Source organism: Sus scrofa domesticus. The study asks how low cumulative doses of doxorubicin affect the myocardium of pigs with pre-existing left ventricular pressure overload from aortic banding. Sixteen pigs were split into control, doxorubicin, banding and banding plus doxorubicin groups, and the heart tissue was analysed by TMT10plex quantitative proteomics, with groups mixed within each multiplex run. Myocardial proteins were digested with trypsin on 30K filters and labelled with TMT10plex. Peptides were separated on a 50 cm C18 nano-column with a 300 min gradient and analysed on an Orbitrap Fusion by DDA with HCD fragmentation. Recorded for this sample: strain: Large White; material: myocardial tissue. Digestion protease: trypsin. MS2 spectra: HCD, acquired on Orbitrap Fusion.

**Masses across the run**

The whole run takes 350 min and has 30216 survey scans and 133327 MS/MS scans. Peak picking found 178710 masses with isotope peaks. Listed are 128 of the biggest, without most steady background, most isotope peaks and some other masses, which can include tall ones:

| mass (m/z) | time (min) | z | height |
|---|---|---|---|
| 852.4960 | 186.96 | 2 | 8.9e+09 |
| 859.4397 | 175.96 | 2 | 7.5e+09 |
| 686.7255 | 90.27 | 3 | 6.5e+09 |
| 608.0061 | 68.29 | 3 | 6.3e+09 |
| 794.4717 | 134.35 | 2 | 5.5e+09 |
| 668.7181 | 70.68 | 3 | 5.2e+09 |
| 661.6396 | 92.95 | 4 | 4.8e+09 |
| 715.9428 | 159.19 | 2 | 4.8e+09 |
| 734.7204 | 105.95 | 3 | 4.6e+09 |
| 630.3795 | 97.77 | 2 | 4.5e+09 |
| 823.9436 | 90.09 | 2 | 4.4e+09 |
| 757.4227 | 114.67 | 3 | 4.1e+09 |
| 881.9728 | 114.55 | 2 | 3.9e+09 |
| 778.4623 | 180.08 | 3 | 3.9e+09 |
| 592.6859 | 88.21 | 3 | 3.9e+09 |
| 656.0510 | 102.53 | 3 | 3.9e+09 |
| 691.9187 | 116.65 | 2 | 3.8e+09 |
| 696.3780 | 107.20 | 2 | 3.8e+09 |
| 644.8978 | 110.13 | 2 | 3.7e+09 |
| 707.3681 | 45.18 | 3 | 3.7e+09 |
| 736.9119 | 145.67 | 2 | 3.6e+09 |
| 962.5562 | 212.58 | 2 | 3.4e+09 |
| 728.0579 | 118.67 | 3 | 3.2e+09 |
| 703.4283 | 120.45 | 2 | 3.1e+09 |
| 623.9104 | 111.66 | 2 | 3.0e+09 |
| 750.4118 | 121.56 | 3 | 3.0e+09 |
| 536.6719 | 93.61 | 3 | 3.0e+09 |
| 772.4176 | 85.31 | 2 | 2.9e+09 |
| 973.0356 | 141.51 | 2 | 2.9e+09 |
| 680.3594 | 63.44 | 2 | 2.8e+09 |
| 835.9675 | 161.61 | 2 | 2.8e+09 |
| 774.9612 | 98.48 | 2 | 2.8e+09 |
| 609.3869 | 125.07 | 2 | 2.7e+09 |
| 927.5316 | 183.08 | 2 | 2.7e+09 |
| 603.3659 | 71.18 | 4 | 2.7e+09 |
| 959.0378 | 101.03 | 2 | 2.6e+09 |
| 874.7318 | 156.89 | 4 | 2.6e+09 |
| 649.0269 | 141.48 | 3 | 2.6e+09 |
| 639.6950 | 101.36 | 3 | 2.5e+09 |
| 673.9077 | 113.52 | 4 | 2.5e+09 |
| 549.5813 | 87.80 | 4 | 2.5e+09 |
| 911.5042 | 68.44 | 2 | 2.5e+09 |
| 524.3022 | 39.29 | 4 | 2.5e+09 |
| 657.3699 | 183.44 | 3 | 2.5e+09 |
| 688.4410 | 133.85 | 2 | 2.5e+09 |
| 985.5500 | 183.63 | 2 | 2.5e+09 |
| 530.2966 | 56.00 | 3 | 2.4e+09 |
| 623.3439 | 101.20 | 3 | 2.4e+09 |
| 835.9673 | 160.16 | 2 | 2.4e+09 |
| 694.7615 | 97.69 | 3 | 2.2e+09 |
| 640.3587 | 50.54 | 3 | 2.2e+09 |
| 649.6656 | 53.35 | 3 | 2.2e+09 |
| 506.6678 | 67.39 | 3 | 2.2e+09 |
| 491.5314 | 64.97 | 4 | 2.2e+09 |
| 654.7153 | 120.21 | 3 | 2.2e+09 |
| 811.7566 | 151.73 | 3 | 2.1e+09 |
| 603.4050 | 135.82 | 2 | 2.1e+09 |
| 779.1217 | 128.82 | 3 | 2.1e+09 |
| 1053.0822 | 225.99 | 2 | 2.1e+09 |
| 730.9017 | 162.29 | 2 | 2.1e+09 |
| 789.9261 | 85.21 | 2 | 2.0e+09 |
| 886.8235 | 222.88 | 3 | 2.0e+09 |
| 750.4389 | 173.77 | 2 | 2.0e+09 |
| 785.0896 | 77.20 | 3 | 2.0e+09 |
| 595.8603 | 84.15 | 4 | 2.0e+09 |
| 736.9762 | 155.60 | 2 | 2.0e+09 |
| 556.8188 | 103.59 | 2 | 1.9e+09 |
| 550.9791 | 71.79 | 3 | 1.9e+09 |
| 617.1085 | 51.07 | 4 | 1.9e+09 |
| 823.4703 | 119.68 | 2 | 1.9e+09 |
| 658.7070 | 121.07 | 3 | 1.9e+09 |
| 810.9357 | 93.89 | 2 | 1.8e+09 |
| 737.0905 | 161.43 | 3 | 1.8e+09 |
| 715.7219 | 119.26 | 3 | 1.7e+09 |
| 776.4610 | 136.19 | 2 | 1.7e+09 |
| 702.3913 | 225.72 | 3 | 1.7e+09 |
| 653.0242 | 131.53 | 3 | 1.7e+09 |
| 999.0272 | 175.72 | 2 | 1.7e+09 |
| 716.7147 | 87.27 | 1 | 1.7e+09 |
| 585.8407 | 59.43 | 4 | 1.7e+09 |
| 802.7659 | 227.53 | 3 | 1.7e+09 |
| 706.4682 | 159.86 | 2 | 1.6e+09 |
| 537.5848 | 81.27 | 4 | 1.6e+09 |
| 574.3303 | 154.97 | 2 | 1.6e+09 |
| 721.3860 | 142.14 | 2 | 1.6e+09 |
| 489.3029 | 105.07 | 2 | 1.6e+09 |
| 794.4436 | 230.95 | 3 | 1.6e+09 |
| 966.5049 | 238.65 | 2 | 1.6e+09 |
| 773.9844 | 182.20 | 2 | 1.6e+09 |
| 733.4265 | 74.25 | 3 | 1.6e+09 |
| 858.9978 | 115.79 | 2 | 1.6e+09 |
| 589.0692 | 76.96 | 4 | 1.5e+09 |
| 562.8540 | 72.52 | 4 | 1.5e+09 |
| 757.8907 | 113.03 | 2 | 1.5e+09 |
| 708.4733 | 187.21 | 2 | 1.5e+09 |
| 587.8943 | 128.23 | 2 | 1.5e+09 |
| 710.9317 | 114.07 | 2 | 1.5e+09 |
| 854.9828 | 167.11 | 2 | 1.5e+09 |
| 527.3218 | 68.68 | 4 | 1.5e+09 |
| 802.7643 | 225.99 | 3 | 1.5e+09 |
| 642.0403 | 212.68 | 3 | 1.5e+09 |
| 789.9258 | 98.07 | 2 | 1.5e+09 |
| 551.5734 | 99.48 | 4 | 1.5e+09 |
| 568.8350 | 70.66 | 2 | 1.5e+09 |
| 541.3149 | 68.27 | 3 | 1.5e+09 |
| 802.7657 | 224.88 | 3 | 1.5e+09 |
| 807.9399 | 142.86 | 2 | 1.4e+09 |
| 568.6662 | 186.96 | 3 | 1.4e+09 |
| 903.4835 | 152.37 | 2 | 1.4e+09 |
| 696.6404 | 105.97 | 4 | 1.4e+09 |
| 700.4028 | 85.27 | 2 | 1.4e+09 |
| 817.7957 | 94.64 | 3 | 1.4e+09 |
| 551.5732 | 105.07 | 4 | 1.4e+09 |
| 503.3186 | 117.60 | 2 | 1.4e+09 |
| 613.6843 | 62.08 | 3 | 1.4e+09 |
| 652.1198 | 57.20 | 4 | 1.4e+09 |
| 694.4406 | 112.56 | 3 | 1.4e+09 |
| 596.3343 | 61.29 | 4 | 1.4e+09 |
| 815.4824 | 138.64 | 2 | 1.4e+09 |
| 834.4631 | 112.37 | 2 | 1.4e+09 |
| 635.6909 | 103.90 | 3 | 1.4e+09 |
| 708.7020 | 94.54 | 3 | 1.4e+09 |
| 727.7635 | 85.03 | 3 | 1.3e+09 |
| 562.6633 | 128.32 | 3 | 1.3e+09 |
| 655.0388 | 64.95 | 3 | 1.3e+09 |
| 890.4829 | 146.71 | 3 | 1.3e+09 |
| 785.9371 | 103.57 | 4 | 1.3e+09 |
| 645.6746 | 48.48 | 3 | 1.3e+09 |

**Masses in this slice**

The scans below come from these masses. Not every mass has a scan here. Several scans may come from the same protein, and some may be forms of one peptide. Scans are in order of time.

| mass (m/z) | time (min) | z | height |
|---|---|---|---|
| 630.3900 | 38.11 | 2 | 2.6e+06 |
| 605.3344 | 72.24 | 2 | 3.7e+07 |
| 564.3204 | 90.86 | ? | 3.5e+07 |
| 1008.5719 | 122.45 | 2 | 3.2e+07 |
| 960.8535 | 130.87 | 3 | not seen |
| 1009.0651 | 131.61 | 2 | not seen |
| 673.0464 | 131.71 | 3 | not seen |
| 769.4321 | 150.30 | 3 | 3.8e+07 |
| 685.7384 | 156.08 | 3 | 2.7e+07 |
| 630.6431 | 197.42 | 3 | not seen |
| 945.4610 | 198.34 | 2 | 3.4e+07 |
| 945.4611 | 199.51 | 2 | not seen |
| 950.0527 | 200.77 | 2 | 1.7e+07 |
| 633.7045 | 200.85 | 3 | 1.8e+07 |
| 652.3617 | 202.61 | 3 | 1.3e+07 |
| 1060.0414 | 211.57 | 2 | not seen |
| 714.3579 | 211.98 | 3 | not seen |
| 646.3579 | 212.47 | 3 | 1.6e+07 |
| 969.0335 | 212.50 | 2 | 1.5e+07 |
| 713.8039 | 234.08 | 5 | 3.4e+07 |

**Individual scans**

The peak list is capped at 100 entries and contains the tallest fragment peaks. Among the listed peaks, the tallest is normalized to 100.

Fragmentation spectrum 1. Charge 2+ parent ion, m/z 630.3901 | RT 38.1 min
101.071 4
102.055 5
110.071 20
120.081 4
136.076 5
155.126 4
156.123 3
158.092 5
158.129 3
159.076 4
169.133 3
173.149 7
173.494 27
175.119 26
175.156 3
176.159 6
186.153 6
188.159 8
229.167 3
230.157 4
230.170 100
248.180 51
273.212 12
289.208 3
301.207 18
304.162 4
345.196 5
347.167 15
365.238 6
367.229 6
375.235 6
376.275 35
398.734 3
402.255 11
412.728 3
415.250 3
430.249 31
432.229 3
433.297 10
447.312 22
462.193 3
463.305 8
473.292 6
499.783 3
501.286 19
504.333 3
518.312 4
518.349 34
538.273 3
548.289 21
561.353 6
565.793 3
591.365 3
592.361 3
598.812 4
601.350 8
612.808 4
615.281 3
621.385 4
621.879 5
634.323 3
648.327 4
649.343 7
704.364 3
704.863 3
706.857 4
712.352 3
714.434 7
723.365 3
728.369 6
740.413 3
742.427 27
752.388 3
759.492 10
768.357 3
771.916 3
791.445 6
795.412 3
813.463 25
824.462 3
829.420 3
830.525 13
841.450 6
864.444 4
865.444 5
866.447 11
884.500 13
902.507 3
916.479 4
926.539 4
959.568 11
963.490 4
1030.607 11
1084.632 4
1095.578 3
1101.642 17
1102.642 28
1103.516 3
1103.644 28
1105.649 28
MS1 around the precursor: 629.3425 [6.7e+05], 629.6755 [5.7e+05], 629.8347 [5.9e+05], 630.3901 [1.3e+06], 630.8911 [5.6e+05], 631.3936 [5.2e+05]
Putative peptide: [TMT6plex]-AEAQIAAK[TMT6plex], probability 99%
Protein: Aspartate aminotransferase, mitochondrial (GOT2, P00506)
Ion assignments: Imm-Q at 101.07 | Imm-E at 102.06 | tag ion at 230.17 | a1 at 273.21 | b1 at 301.21 | y1 at 376.28 | a2 at 402.26 | b2 at 430.25 | y2 at 447.31 | a3 at 473.29 | b3 at 501.29 | y3 at 518.35 | p-H2O(2+) at 621.39 | p-NH3(2+) at 621.88 | a5 at 714.43 | b5 at 742.43 | y5 at 759.49 | b6 at 813.46 | y6 at 830.53 | b7 at 884.50 | y7 at 959.57

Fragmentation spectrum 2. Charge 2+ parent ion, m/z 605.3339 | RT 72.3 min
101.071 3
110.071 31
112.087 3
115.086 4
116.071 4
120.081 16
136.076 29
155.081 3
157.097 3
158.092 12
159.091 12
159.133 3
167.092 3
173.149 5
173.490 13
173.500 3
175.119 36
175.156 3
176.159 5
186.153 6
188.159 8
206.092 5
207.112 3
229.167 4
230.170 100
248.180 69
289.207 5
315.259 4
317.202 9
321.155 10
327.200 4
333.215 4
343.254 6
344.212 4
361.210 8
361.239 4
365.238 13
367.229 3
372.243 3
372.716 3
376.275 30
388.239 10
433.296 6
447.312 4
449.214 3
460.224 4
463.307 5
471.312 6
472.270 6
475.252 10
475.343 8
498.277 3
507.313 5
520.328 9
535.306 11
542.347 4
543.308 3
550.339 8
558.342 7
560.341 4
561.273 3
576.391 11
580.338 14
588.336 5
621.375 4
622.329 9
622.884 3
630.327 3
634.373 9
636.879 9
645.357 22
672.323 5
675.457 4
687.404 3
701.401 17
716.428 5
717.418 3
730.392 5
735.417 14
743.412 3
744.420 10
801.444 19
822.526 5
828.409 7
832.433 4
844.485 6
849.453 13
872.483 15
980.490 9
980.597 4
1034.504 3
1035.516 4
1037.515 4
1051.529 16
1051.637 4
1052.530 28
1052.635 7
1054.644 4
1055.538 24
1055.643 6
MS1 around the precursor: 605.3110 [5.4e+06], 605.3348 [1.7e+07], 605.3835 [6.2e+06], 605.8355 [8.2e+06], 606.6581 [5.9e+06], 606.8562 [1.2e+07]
Putative peptide: [TMT6plex]-MNLGVGAYR, probability 99%
Protein: Aspartate aminotransferase, mitochondrial (GOT2, P00506)
Ion assignments: Imm-R-NH3 at 112.09 | Imm-Y at 136.08 | y1-NH3 at 158.09 | y1 at 175.12 | tag ion at 230.17 | y2-NH3 at 321.16 | internal LGVG at 327.20 | a1 at 333.22 | b1 at 361.21 | y4-NH3 at 449.21 | b2 at 475.25 | a3 at 560.34 | b3 at 588.34 | y6 at 622.33 | b4 at 645.36 | a5 at 716.43 | y7 at 735.42 | b5 at 744.42 | b6 at 801.44 | y8-NH3 at 832.43 | a7 at 844.49 | y8 at 849.45 | b7 at 872.48
Apparently also in the isolation window: [TMT6plex]-SAFVTVK[TMT6plex] [z=2] - y1 at 376.28 | b2 at 388.24 | y2 at 475.34 | b3 at 535.31 | y3 at 576.39 | b4 at 634.37 | y4 at 675.46 | y5 at 822.53

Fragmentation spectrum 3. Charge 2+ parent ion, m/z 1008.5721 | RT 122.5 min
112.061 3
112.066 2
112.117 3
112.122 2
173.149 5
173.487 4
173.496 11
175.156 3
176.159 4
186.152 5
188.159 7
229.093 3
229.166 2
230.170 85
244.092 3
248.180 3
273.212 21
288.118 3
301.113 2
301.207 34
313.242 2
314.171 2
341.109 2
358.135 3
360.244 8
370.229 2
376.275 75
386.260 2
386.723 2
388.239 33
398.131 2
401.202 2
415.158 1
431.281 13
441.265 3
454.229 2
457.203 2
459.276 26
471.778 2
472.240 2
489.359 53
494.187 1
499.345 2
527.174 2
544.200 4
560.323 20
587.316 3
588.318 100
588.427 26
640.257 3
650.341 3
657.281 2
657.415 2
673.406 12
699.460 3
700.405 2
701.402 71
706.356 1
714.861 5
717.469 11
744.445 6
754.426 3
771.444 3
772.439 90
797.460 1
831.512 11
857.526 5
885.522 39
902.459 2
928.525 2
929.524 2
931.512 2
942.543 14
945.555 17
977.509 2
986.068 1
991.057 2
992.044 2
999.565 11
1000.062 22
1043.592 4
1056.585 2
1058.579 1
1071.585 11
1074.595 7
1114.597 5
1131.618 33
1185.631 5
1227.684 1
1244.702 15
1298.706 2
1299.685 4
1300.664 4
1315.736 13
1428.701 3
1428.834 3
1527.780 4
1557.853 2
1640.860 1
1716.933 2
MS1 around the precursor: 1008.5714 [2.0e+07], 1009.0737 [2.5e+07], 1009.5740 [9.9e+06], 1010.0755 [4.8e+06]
Putative peptide: [TMT6plex]-ASAELALGENNEVLK[TMT6plex], probability 99%
Protein: Aspartate aminotransferase, mitochondrial (GOT2, P00506)
Ion assignments: internal NN at 229.09 | tag ion at 230.17 | internal EN at 244.09 | a1 at 273.21 | internal SAE at 288.12 | internal GEN at 301.11 | b1 at 301.21 | internal AEL at 314.17 | internal ENN at 358.14 | a2 at 360.24 | b2-H2O at 370.23 | y1 at 376.28 | b2 at 388.24 | internal SAEL at 401.20 | internal GENN at 415.16 | a3 at 431.28 | b3-H2O at 441.27 | internal NNEV at 457.20 | b3 at 459.28 | y2 at 489.36 | a4 at 560.32 | b4 at 588.32 | y3 at 588.43 | a5 at 673.41 | y4-H2O at 699.46 | b5 at 701.40 | y4 at 717.47 | a6 at 744.45 | b6-H2O at 754.43 | b6 at 772.44 | y5 at 831.51 | a7 at 857.53 | b7 at 885.52 | y6-NH3 at 928.53 | y6-NH3 M+1 at 929.52 | b8 at 942.54 | y6 at 945.56 | p-H2O(2+) at 999.57 | p-NH3(2+) at 1000.06 | a9 at 1043.59 | y7-H2O at 1056.59 | b9 at 1071.59 | y7 at 1074.60 | y8-NH3 at 1114.60 | y8 at 1131.62 | b10 at 1185.63 | y9-NH3 at 1227.68 | y9 at 1244.70 | y10-NH3 at 1298.71 | y10 at 1315.74 | b12 at 1428.70 | y11 at 1428.83 | b13 at 1527.78 | y12 at 1557.85 | b14 at 1640.86

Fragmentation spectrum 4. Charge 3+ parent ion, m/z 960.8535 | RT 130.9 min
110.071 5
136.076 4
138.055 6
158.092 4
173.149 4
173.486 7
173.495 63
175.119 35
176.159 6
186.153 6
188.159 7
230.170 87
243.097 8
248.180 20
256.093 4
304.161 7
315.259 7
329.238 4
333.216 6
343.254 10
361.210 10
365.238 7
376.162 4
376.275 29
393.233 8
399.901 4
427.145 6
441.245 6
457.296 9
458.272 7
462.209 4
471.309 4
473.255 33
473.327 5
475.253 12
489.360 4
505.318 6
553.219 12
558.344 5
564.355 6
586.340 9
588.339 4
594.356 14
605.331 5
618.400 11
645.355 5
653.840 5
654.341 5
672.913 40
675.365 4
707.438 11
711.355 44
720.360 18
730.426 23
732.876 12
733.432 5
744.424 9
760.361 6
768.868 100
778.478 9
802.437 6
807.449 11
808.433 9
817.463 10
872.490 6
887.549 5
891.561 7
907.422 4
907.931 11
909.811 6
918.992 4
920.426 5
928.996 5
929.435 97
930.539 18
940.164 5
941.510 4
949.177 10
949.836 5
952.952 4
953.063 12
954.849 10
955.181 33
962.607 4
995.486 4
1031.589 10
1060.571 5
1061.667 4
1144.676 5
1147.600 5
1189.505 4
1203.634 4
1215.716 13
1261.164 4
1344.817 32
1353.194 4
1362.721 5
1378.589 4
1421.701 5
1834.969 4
Relative to scan 2, this peptide measures about 1670.89 Da heavier. Shared peaks include that scan's b1, b2, b3, b4, b5, b7 and y1.
Putative peptide: [TMT6plex]-MNLGVGAYRDDN[Deamidated]GK[TMT6plex]PYVLPSVR, probability 99%
Protein: Aspartate aminotransferase, mitochondrial (GOT2, P00506)
Ion assignments: Imm-Y at 136.08 | y1-NH3 at 158.09 | y1 at 175.12 | tag ion at 230.17 | a1 at 333.22 | b1 at 361.21 | y4-NH3 at 441.25 | y4 at 458.27 | b2 at 475.25 | b3 at 588.34 | b4 at 645.36 | b10(2+) at 653.84 | b10(2+) M+1 at 654.34 | y10(2+) at 672.91 | b11(2+) at 711.36 | y11(2+) at 730.43 | b5 at 744.42 | b12-NH3(2+) at 760.36 | b12(2+) at 768.87 | b7 at 872.49 | y8 at 930.54 | p-H2O(3+) at 954.85 | p-NH3(3+) at 955.18 | y10 at 1344.82 | b11 at 1421.70

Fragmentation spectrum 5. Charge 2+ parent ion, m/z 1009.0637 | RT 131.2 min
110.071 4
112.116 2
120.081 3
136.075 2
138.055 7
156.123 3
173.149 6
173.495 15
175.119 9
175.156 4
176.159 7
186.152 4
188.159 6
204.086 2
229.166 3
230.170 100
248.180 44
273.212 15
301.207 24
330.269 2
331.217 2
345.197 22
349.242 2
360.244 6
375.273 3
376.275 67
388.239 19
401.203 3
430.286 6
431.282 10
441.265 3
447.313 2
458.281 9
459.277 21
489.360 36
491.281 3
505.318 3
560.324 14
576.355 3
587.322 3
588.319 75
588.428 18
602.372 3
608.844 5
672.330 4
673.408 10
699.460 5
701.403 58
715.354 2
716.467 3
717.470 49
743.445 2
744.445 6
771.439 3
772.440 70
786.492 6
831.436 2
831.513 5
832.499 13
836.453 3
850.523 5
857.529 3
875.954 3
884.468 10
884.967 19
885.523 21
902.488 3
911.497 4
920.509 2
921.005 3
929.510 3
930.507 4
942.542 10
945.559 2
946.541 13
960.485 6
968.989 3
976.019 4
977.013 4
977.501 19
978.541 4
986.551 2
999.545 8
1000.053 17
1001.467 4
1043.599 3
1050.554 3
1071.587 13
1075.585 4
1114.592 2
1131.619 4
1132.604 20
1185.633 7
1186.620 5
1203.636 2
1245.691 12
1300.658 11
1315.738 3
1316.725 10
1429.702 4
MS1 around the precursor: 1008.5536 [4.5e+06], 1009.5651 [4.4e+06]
Against scan 3, this peptide measures about 0.98 Da heavier. Shared peaks include that scan's b7, b8, b9, b10, y1, y2, y3 and y4. Shifted by that mass: that scan's b12 to 1429.70, y5 to 832.50, y6 to 946.54, y7 to 1075.59, y8 to 1132.60.
Putative peptide: [TMT6plex]-ASAELALGENN[Deamidated]EVLK[TMT6plex], probability 98%
Protein: Aspartate aminotransferase, mitochondrial (GOT2, P00506)
Ion assignments: tag ion at 230.17 | a1 at 273.21 | b1 at 301.21 | a2 at 360.24 | y1 at 376.28 | b2 at 388.24 | internal SAEL at 401.20 | a3 at 431.28 | b3-H2O at 441.27 | b3 at 459.28 | y2 at 489.36 | a4 at 560.32 | b4 at 588.32 | y3 at 588.43 | a5 at 673.41 | y4-H2O at 699.46 | b5 at 701.40 | y4 at 717.47 | a6 at 744.45 | b6 at 772.44 | y5 at 832.50 | a7 at 857.53 | b7 at 885.52 | y6-NH3 at 929.51 | b8 at 942.54 | y6 at 946.54 | p-H2O(2+) at 1000.05 | a9 at 1043.60 | b9 at 1071.59 | y7 at 1075.59 | y8-H2O at 1114.59 | y8 at 1132.60 | b10 at 1185.63 | y9 at 1245.69 | b11 at 1300.66 | y10 at 1316.73 | b12 at 1429.70

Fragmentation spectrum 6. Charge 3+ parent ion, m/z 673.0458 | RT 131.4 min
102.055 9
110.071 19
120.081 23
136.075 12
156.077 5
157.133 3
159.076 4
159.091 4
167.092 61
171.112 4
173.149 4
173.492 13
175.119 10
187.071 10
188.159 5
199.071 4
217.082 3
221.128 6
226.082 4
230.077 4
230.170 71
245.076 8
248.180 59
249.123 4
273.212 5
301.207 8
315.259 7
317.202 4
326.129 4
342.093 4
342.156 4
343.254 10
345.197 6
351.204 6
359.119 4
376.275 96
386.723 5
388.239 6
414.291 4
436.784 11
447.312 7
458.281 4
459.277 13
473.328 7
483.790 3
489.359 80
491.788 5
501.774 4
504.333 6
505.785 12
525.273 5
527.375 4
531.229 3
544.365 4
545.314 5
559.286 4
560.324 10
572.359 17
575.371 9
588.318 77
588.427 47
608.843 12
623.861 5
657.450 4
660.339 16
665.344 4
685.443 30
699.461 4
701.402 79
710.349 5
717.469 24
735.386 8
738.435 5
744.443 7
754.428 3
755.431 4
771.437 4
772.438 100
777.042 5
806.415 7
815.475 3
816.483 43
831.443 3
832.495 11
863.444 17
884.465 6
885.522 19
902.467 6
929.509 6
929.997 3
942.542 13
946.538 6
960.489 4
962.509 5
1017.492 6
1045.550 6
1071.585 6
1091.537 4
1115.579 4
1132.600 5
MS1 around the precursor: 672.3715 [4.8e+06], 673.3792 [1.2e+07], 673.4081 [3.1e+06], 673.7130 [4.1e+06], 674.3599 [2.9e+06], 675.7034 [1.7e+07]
Same neutral mass as scan 5, at another charge and at about the same time. Shared peaks include scan 5's b9, y1, y2, y3, y4, y5, y6 and y8.
Putative peptide: [TMT6plex]-ASAELALGENN[Deamidated]EVLK[TMT6plex], probability 98%
Protein: Aspartate aminotransferase, mitochondrial (GOT2, P00506)
Ion assignments: Imm-E at 102.06 | internal SA at 159.08 | internal LG at 171.11 | internal GE at 187.07 | internal N[Deamidated]E-CO at 217.08 | internal NN[Deamidated] at 230.08 | tag ion at 230.17 | internal N[Deamidated]E at 245.08 | a1 at 273.21 | b1 at 301.21 | internal ENN[Deamidated] at 359.12 | y1 at 376.28 | b2 at 388.24 | b3 at 459.28 | y2 at 489.36 | a4 at 560.32 | b4 at 588.32 | y3 at 588.43 | y4-H2O at 699.46 | b5 at 701.40 | y4 at 717.47 | a6 at 744.44 | b6-H2O at 754.43 | b6 at 772.44 | y5-NH3 at 815.48 | y5 at 832.50 | b7 at 885.52 | y6-NH3 at 929.51 | b8 at 942.54 | y6 at 946.54 | b9 at 1071.59 | y8-NH3 at 1115.58 | y8 at 1132.60

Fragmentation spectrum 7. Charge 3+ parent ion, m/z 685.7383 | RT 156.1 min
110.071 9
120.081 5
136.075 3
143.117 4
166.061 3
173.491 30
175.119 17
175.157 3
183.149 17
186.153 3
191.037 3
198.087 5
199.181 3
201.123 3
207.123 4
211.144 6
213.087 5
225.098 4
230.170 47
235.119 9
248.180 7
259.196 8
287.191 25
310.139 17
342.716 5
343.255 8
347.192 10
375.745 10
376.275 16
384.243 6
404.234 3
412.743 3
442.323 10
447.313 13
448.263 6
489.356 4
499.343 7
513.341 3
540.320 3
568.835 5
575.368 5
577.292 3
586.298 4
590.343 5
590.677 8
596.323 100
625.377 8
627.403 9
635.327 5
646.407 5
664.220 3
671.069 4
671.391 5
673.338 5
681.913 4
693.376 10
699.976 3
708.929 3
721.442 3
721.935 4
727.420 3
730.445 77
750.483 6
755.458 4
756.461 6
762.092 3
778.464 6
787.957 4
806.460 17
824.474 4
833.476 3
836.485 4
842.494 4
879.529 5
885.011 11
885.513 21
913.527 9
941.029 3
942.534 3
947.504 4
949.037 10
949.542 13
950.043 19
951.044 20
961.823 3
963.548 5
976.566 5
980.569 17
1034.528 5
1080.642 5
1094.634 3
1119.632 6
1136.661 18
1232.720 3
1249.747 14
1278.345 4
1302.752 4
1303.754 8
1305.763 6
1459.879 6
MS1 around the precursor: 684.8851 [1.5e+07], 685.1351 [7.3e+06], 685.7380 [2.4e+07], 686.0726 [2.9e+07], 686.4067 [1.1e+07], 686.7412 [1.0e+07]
Putative peptide: [TMT6plex]-GPPDPILGVTEAFK[TMT6plex]R, probability 99%
Protein: Aspartate aminotransferase, mitochondrial (GOT2, P00506)
Ion assignments: Imm-F at 120.08 | y1 at 175.12 | internal PI-CO at 183.15 | internal VT at 201.12 | internal PI at 211.14 | internal PD at 213.09 | tag ion at 230.17 | a1 at 259.20 | b1 at 287.19 | internal PPD at 310.14 | y4(2+) at 375.75 | b2 at 384.24 | y7(2+) at 540.32 | y8(2+) at 568.84 | y14(3+) at 590.34 | y14(3+) M+1 at 590.68 | b4 at 596.32 | y9(2+) at 625.38 | y10(2+) at 681.91 | b5 at 693.38 | y11-H2O(2+) at 721.44 | y11-NH3(2+) at 721.94 | y11(2+) at 730.45 | y4 at 750.48 | a6 at 778.46 | y12(2+) at 787.96 | b6 at 806.46 | y13(2+) at 836.49 | y5 at 879.53 | y14(2+) at 885.01 | y14(2+) M+1 at 885.51 | y6-NH3 at 963.55 | b8 at 976.57 | y6 at 980.57 | y8-NH3 at 1119.63 | y8 at 1136.66 | y9-NH3 at 1232.72 | y9 at 1249.75 | y11 at 1459.88
Apparently also in the isolation window: [TMT6plex]-LVGQGASAVLLDLPHSDGEAQAK[TMT6plex] [z=4] - y1 at 376.28 | b2 at 442.32 | y2 at 447.31 | b3 at 499.34 | y3 at 575.37 | b4 at 627.40 | y4 at 646.41 | b6 at 755.46 | b7 at 842.49 | b8 at 913.53 | y7 at 947.50 | y8 at 1034.53

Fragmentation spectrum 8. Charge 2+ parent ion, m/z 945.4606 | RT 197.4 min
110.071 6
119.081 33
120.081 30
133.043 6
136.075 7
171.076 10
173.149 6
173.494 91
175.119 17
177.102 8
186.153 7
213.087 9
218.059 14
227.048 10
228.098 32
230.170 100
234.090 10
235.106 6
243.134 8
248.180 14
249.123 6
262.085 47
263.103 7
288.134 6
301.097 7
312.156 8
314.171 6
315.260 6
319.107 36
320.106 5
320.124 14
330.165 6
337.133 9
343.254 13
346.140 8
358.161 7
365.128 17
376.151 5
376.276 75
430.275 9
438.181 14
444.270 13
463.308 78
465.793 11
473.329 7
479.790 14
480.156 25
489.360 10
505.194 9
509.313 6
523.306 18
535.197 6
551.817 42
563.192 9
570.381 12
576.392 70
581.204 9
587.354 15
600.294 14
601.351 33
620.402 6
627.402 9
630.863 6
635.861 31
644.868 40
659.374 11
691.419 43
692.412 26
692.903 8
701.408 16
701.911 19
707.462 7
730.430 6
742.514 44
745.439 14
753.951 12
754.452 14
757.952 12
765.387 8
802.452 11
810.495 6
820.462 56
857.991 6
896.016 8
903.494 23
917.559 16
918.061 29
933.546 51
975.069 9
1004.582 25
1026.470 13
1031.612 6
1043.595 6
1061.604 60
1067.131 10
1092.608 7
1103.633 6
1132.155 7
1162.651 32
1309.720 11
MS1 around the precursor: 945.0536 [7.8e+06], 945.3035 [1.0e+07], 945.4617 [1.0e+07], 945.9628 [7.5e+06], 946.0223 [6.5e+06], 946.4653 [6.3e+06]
Putative peptide: TC[Carbamidomethyl]GFDFTGALEDISK[TMT6plex], probability 99%
Protein: Aspartate aminotransferase, mitochondrial (GOT2, P00506)
Ion assignments: Imm-F at 120.08 | Imm-C(cam) at 133.04 | tag ion at 230.17 | a2 at 234.09 | b2 at 262.09 | b3-H2O at 301.10 | internal ALE at 314.17 | b3 at 319.11 | internal GFD at 320.12 | internal LED at 358.16 | internal C[Carbamidomethyl]GF at 365.13 | y1 at 376.28 | y2 at 463.31 | internal C[Carbamidomethyl]GFD at 480.16 | b5-H2O at 563.19 | y3 at 576.39 | b5 at 581.20 | y4 at 691.42 | y5-H2O at 802.45 | y5 at 820.46 | y6 at 933.55 | y7 at 1004.58 | y8-H2O at 1043.60 | y8 at 1061.60 | y9 at 1162.65 | y10 at 1309.72

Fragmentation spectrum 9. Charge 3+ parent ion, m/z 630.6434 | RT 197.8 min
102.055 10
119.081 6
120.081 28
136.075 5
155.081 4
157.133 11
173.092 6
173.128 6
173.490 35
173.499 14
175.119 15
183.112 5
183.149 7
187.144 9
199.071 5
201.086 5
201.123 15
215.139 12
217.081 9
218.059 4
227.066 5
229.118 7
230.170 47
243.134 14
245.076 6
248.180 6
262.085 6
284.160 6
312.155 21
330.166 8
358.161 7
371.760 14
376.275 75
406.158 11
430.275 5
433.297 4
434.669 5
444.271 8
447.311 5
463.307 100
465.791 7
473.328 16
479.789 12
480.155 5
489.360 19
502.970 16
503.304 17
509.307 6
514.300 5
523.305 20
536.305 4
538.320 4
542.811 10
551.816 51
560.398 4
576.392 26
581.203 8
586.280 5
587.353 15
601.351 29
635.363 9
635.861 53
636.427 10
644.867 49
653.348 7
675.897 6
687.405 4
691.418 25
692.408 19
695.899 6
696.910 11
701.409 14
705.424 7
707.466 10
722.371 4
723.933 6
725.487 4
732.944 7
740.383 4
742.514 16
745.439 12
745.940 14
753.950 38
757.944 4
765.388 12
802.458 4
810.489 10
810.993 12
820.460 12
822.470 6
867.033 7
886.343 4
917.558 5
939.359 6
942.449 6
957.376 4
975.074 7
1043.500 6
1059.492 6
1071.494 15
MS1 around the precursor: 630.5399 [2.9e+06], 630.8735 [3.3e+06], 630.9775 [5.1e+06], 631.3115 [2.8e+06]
Same neutral mass as scan 8, in a different charge state and at about the same time. The peaks in common include that scan's b2, b5, y1, y2, y3, y4 and y5.
Putative peptide: TC[Carbamidomethyl]GFDFTGALEDISK[TMT6plex], probability 99%
Protein: Aspartate aminotransferase, mitochondrial (GOT2, P00506)
Ion assignments: Imm-E at 102.06 | Imm-F at 120.08 | tag ion at 230.17 | b2 at 262.09 | internal LED at 358.16 | y1 at 376.28 | y2 at 463.31 | internal C[Carbamidomethyl]GFD at 480.16 | y3 at 576.39 | b5 at 581.20 | y4 at 691.42 | y5-H2O at 802.46 | y5 at 820.46 | b8 at 886.34 | b9-H2O at 939.36 | b9 at 957.38

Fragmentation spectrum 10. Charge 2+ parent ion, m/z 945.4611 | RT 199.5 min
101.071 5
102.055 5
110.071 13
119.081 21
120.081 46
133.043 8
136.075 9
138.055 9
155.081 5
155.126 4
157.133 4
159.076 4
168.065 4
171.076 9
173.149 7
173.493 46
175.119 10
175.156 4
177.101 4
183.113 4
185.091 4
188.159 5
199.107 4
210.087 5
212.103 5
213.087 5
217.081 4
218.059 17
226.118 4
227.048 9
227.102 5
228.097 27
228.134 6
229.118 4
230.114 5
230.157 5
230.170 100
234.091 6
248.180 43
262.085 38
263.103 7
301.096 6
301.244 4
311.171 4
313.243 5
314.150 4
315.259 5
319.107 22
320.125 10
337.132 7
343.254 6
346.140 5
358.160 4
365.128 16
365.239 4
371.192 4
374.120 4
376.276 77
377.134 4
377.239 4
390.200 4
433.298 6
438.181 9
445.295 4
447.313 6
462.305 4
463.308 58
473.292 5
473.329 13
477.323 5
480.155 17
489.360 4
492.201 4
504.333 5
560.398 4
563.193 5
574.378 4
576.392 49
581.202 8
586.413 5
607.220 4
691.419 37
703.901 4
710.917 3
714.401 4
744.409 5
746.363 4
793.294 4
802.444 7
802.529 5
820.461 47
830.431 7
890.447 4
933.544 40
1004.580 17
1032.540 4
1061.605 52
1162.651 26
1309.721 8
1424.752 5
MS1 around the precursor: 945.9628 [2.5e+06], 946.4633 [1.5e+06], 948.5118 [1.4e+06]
Same neutral mass as scan 9, in a different charge state, but 2 min later. The peaks in common include that scan's b2, b5, y1, y2, y3, y4 and y5.
Putative peptide: TC[Carbamidomethyl]GFDFTGALEDISK[TMT6plex], probability 99%
Protein: Aspartate aminotransferase, mitochondrial (GOT2, P00506)
Ion assignments: Imm-E at 102.06 | Imm-F at 120.08 | Imm-C(cam) at 133.04 | internal TG at 159.08 | internal TGA-H2O at 212.10 | internal C[Carbamidomethyl]G at 218.06 | internal DI at 229.12 | internal TGA at 230.11 | tag ion at 230.17 | a2 at 234.09 | b2 at 262.09 | internal FD at 263.10 | b3-H2O at 301.10 | b3 at 319.11 | internal GFD at 320.13 | internal LED at 358.16 | internal C[Carbamidomethyl]GF at 365.13 | internal GALE at 371.19 | y1 at 376.28 | y2-H2O at 445.30 | y2 at 463.31 | internal C[Carbamidomethyl]GFD at 480.16 | b5-H2O at 563.19 | y3 at 576.39 | b5 at 581.20 | y4 at 691.42 | y5-H2O at 802.44 | y5 at 820.46 | y6 at 933.54 | y7 at 1004.58 | y8 at 1061.61 | y9 at 1162.65 | y10 at 1309.72 | y11 at 1424.75

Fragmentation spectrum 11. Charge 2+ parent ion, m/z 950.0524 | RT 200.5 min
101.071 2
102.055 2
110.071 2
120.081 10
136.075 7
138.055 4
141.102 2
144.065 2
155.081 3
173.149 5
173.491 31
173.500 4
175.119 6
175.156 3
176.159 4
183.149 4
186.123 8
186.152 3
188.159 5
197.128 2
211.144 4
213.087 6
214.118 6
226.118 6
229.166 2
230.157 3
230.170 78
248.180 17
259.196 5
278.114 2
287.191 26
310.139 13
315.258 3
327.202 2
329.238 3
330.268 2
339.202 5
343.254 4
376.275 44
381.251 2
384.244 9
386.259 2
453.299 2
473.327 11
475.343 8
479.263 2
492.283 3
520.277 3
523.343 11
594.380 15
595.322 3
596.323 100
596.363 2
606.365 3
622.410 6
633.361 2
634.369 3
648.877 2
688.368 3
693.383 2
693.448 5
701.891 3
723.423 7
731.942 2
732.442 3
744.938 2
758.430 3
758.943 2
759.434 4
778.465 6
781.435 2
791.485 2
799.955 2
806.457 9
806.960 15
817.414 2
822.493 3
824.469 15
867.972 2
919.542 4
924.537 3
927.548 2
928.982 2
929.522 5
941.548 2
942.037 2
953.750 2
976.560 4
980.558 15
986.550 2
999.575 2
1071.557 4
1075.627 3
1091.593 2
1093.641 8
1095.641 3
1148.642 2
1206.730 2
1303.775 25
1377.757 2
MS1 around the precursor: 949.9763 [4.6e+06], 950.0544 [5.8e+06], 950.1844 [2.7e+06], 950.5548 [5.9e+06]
Compared with scan 7, the neutral mass is about 156.10 Da lighter. Shared peaks include that scan's b1, b2, b4, b6 and b8. Shifted by that mass: that scan's y4 to 594.38 (y3 here), y5 to 723.42 (y4 here), y6 to 824.47 (y5 here), y8 to 980.56 (y7 here), y9 to 1093.64 (y8 here).
Putative peptide: [TMT6plex]-GPPDPILGVTEAFK[TMT6plex], probability 99%
Protein: Aspartate aminotransferase, mitochondrial (GOT2, P00506)
Ion assignments: Imm-E at 102.06 | Imm-F at 120.08 | internal PI-CO at 183.15 | internal PI at 211.14 | internal PD at 213.09 | tag ion at 230.17 | a1 at 259.20 | b1 at 287.19 | internal PPD at 310.14 | y1 at 376.28 | internal PILG at 381.25 | b2 at 384.24 | a3 at 453.30 | internal PPDPI at 520.28 | y2 at 523.34 | y3 at 594.38 | b4 at 596.32 | internal PPDPIL at 633.36 | y4 at 723.42 | y12(2+) at 758.43 | a6 at 778.47 | b6 at 806.46 | y13(2+) at 806.96 | y5 at 824.47 | b7 at 919.54 | b8 at 976.56 | y7 at 980.56 | b9 at 1075.63 | y8 at 1093.64 | y9 at 1206.73 | y10 at 1303.78

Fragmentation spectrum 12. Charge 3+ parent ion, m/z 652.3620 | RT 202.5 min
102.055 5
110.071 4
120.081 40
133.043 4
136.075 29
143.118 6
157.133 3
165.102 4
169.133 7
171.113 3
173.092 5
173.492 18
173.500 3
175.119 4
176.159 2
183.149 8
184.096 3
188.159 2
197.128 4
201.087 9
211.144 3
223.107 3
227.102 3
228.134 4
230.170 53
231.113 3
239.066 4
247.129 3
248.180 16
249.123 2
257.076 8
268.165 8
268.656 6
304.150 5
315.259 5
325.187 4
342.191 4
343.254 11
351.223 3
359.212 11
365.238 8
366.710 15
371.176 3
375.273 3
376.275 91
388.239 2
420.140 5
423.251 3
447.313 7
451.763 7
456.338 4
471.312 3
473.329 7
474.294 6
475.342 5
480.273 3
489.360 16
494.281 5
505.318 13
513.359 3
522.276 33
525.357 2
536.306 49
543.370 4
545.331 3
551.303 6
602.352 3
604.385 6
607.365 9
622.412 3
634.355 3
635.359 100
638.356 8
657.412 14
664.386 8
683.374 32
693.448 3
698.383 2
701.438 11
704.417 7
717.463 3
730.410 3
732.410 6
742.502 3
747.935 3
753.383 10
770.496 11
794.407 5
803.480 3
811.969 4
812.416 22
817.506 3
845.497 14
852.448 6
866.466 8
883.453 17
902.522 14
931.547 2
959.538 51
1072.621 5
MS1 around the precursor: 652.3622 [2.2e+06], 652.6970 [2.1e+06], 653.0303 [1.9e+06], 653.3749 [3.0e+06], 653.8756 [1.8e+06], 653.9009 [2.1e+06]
Putative peptide: [TMT6plex]-EYLPIGGLAEFC[Carbamidomethyl]K[TMT6plex], probability 99%
Protein: Aspartate aminotransferase, mitochondrial (GOT2, P00506)
Ion assignments: Imm-E at 102.06 | Imm-F at 120.08 | Imm-C(cam) at 133.04 | Imm-Y at 136.08 | internal IG-CO at 143.12 | internal IG at 171.11 | internal AE-CO at 173.09 | internal LP-CO at 183.15 | internal AE at 201.09 | internal LP at 211.14 | internal IGG at 228.13 | tag ion at 230.17 | internal PIG at 268.17 | y2(2+) at 268.66 | internal PIGG at 325.19 | y3(2+) at 342.19 | b1 at 359.21 | y1 at 376.28 | a2 at 494.28 | b2 at 522.28 | y2 at 536.31 | a3 at 607.37 | b3 at 635.36 | y3 at 683.37 | a4 at 704.42 | b4 at 732.41 | y4-H2O at 794.41 | y4 at 812.42 | a5 at 817.51 | b5 at 845.50 | y5 at 883.45 | b6 at 902.52 | a7 at 931.55 | b7 at 959.54 | b8 at 1072.62

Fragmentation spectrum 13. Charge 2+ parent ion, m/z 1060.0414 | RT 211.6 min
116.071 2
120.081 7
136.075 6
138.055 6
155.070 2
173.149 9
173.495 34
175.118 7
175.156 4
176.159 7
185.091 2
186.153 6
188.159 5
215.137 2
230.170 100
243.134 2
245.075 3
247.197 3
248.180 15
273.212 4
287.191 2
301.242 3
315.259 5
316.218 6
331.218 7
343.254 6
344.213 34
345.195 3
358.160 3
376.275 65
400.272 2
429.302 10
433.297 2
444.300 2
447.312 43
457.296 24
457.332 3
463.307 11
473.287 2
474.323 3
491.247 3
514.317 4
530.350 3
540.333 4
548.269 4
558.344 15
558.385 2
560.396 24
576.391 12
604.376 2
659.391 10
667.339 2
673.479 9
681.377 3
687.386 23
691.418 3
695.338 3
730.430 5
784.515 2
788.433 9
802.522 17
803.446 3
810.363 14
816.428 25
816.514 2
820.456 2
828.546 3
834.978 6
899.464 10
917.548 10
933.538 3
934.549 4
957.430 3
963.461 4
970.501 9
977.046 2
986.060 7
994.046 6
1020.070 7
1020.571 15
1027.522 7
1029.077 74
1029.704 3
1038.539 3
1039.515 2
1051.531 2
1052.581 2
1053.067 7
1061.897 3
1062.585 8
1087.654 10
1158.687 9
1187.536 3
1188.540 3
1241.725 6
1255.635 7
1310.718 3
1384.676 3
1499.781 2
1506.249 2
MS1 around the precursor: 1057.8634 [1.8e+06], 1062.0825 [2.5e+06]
Relative to scan 9, this peptide measures about 229.16 Da heavier. Shared peaks include that scan's y1, y2, y3, y4 and y5. Shifted by that mass: scan 9's b2 to 491.25, b5 to 810.36.
Putative peptide: [TMT6plex]-TC[Carbamidomethyl]GFDFTGALEDISK[TMT6plex], probability 99%
Protein: Aspartate aminotransferase, mitochondrial (GOT2, P00506)
Ion assignments: Imm-F at 120.08 | tag ion at 230.17 | b1 at 331.22 | y1 at 376.28 | y2 at 463.31 | b2 at 491.25 | b3 at 548.27 | y3-H2O at 558.39 | y3 at 576.39 | a4 at 667.34 | y4 at 691.42 | b4 at 695.34 | b5 at 810.36 | y5 at 820.46 | y6 at 933.54 | b6 at 957.43 | p-NH3(2+) at 1051.53

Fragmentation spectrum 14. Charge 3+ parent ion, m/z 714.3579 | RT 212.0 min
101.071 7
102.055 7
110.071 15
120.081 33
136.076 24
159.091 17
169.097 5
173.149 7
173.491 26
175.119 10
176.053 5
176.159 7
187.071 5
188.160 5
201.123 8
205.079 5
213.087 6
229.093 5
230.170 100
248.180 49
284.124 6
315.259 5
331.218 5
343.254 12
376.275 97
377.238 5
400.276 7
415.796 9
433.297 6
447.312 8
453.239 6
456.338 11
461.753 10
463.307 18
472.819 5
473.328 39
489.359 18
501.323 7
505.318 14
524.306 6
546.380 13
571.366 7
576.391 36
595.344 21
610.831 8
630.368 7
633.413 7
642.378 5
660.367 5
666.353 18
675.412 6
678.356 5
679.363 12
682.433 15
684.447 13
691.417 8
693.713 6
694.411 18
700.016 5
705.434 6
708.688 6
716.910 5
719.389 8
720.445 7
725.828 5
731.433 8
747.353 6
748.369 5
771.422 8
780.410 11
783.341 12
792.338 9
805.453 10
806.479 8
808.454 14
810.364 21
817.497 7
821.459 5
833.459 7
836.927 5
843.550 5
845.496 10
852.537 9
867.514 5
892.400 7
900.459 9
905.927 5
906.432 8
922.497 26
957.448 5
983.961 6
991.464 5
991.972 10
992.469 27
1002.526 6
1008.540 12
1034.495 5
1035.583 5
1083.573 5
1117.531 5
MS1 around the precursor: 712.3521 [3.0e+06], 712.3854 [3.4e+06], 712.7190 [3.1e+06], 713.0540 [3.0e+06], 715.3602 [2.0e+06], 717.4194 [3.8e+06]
Compared with scan 13, this peptide measures about 21.98 Da heavier. Recurring here: scan 13's b1, b5, y1, y2, y3 and y4.
Putative peptide: [TMT6plex]-TC[Carbamidomethyl]GFDFTGALEDISK[TMT6plex] plus a sodium ion in place of a proton (+21.982 Da), site not determined, probability 90%
Protein: Aspartate aminotransferase, mitochondrial (GOT2, P00506)
Ion assignments: Imm-F at 120.08 | tag ion at 230.17 | b1 at 331.22 | y1 at 376.28 | y2 at 463.31 | y3 at 576.39 | y10(2+) at 666.35 | y4 at 691.42 | p-NH3(3+) at 708.69 | b5 at 810.36 | y14(2+) at 905.93 | y14(2+) M+1 at 906.43

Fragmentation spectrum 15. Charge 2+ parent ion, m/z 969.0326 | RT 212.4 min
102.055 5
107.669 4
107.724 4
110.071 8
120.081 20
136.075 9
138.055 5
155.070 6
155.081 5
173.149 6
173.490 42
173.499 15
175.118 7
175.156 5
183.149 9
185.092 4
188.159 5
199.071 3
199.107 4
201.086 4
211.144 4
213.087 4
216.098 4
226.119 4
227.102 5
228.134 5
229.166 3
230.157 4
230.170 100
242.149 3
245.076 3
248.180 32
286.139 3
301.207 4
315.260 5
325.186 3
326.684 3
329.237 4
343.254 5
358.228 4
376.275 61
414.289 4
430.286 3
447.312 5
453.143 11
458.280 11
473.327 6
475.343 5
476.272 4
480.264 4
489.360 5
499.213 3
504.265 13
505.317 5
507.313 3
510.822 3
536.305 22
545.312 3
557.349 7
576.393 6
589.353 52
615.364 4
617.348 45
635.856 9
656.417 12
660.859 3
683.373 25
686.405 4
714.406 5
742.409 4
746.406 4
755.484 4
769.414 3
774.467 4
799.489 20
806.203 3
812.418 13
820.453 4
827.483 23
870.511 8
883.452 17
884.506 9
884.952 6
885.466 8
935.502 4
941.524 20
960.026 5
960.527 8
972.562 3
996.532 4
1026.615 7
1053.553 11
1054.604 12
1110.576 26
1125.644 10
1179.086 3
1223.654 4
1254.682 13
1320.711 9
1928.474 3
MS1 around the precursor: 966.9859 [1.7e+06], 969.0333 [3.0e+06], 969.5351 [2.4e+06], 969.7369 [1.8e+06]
Relative to scan 12, this peptide measures about 18.01 Da lighter. Shared peaks include scan 12's y1, y2, y3, y4 and y5. Moved by the same mass: that scan's b2 to 504.27, b3 to 617.35, b4 to 714.41, b5 to 827.48, b6 to 884.51.
Putative peptide: [TMT6plex]-E[Dehydrated]YLPIGGLAEFC[Carbamidomethyl]K[TMT6plex], probability 90%
Protein: Aspartate aminotransferase, mitochondrial (GOT2, P00506)
Ion assignments: Imm-E at 102.06 | Imm-F at 120.08 | Imm-Y at 136.08 | internal LP-CO at 183.15 | internal AE at 201.09 | internal LP at 211.14 | internal IGG at 228.13 | tag ion at 230.17 | internal GLA at 242.15 | internal PIGG at 325.19 | y1 at 376.28 | a2 at 476.27 | b2 at 504.27 | y2 at 536.31 | a3 at 589.35 | b3 at 617.35 | y10(2+) at 660.86 | y3 at 683.37 | a4 at 686.41 | b4 at 714.41 | a5 at 799.49 | y4 at 812.42 | b5 at 827.48 | y5 at 883.45 | b6 at 884.51 | b7 at 941.52 | p-H2O(2+) at 960.03 | p-NH3(2+) at 960.53 | y6 at 996.53 | a8 at 1026.62 | y7 at 1053.55 | b8 at 1054.60 | y8 at 1110.58 | b9 at 1125.64 | y9 at 1223.65 | b10 at 1254.68 | y10 at 1320.71

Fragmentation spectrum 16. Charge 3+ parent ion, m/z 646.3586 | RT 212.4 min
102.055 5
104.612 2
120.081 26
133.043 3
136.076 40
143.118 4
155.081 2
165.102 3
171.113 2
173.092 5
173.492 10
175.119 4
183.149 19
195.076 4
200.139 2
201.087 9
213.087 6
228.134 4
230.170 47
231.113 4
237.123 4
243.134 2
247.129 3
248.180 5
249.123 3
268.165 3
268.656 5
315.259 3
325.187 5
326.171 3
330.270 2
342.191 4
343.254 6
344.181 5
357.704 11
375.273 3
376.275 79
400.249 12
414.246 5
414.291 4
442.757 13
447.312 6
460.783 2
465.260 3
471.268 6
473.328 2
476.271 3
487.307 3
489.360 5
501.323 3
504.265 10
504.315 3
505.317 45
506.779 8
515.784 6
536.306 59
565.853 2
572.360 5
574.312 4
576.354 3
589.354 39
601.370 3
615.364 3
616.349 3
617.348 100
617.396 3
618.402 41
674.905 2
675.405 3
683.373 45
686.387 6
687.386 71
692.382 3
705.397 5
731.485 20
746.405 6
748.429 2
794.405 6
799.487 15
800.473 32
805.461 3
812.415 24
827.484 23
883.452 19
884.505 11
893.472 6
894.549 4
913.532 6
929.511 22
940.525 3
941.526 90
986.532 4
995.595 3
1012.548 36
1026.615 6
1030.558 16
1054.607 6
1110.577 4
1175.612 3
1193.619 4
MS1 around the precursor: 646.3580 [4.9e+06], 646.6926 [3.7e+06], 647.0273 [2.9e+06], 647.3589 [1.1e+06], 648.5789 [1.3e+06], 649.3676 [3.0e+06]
Same neutral mass as scan 15, at another charge and at about the same time. The peaks in common include that scan's b7, b8, y1, y2, y3, y4, y5 and y8.
Putative peptide: [TMT6plex]-E[Dehydrated]YLPIGGLAEFC[Carbamidomethyl]K[TMT6plex], probability 85%
Protein: Aspartate aminotransferase, mitochondrial (GOT2, P00506)
Ion assignments: Imm-E at 102.06 | Imm-F at 120.08 | Imm-C(cam) at 133.04 | Imm-Y at 136.08 | internal IG-CO at 143.12 | internal IG at 171.11 | internal AE-CO at 173.09 | internal AE at 201.09 | internal IGG at 228.13 | tag ion at 230.17 | internal PIG at 268.17 | y2(2+) at 268.66 | internal PIGG at 325.19 | y3(2+) at 342.19 | y1 at 376.28 | a2 at 476.27 | b2 at 504.27 | y2 at 536.31 | a3 at 589.35 | b3 at 617.35 | y3 at 683.37 | y4-H2O at 794.41 | a5 at 799.49 | y4 at 812.42 | b5 at 827.48 | y5 at 883.45 | b6 at 884.51 | a7 at 913.53 | b7 at 941.53 | a8 at 1026.62 | b8 at 1054.61 | y8 at 1110.58

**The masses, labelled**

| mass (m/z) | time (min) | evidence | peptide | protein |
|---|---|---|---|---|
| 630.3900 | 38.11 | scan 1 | [TMT6plex]-AEAQIAAK[TMT6plex] | GOT2 |
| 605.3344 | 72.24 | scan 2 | [TMT6plex]-MNLGVGAYR | GOT2 |
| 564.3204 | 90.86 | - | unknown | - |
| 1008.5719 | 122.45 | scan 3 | [TMT6plex]-ASAELALGENNEVLK[TMT6plex] | GOT2 |
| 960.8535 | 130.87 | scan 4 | [TMT6plex]-MNLGVGAYRDDN[Deamidated]GK[TMT6plex]PYVLPSVR | GOT2 |
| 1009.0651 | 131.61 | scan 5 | [TMT6plex]-ASAELALGENN[Deamidated]EVLK[TMT6plex] | GOT2 |
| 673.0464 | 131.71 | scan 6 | [TMT6plex]-ASAELALGENN[Deamidated]EVLK[TMT6plex] | GOT2 |
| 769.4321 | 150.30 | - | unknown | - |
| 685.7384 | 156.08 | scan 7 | [TMT6plex]-GPPDPILGVTEAFK[TMT6plex]R | GOT2 |
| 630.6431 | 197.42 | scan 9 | TC[Carbamidomethyl]GFDFTGALEDISK[TMT6plex] | GOT2 |
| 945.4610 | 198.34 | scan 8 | TC[Carbamidomethyl]GFDFTGALEDISK[TMT6plex] | GOT2 |
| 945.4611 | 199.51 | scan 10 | TC[Carbamidomethyl]GFDFTGALEDISK[TMT6plex] | GOT2 |
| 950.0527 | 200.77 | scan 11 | [TMT6plex]-GPPDPILGVTEAFK[TMT6plex] | GOT2 |
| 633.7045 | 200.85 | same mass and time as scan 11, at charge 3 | [TMT6plex]-GPPDPILGVTEAFK[TMT6plex] | GOT2 |
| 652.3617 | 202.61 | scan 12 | [TMT6plex]-EYLPIGGLAEFC[Carbamidomethyl]K[TMT6plex] | GOT2 |
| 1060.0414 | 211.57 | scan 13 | [TMT6plex]-TC[Carbamidomethyl]GFDFTGALEDISK[TMT6plex] | GOT2 |
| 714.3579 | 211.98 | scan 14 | [TMT6plex]-TC[Carbamidomethyl]GFDFTGALEDISK[TMT6plex] + a sodium ion in place of a proton (+21.982 Da) (site open) | GOT2 |
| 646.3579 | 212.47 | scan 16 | [TMT6plex]-E[Dehydrated]YLPIGGLAEFC[Carbamidomethyl]K[TMT6plex] | GOT2 |
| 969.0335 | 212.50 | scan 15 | [TMT6plex]-E[Dehydrated]YLPIGGLAEFC[Carbamidomethyl]K[TMT6plex] | GOT2 |
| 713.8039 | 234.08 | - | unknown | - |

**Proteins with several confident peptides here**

- Scans 1, 2, 3, 4, 5, 6, 7, 8, 9, 10, 11, 12, 13, 14, 15 and 16: 8 peptides of Aspartate aminotransferase, mitochondrial (GOT2, P00506). These scans cover residues 39-53, 60-81, 83-90, 95-122 and 186-200 of its 430 residues.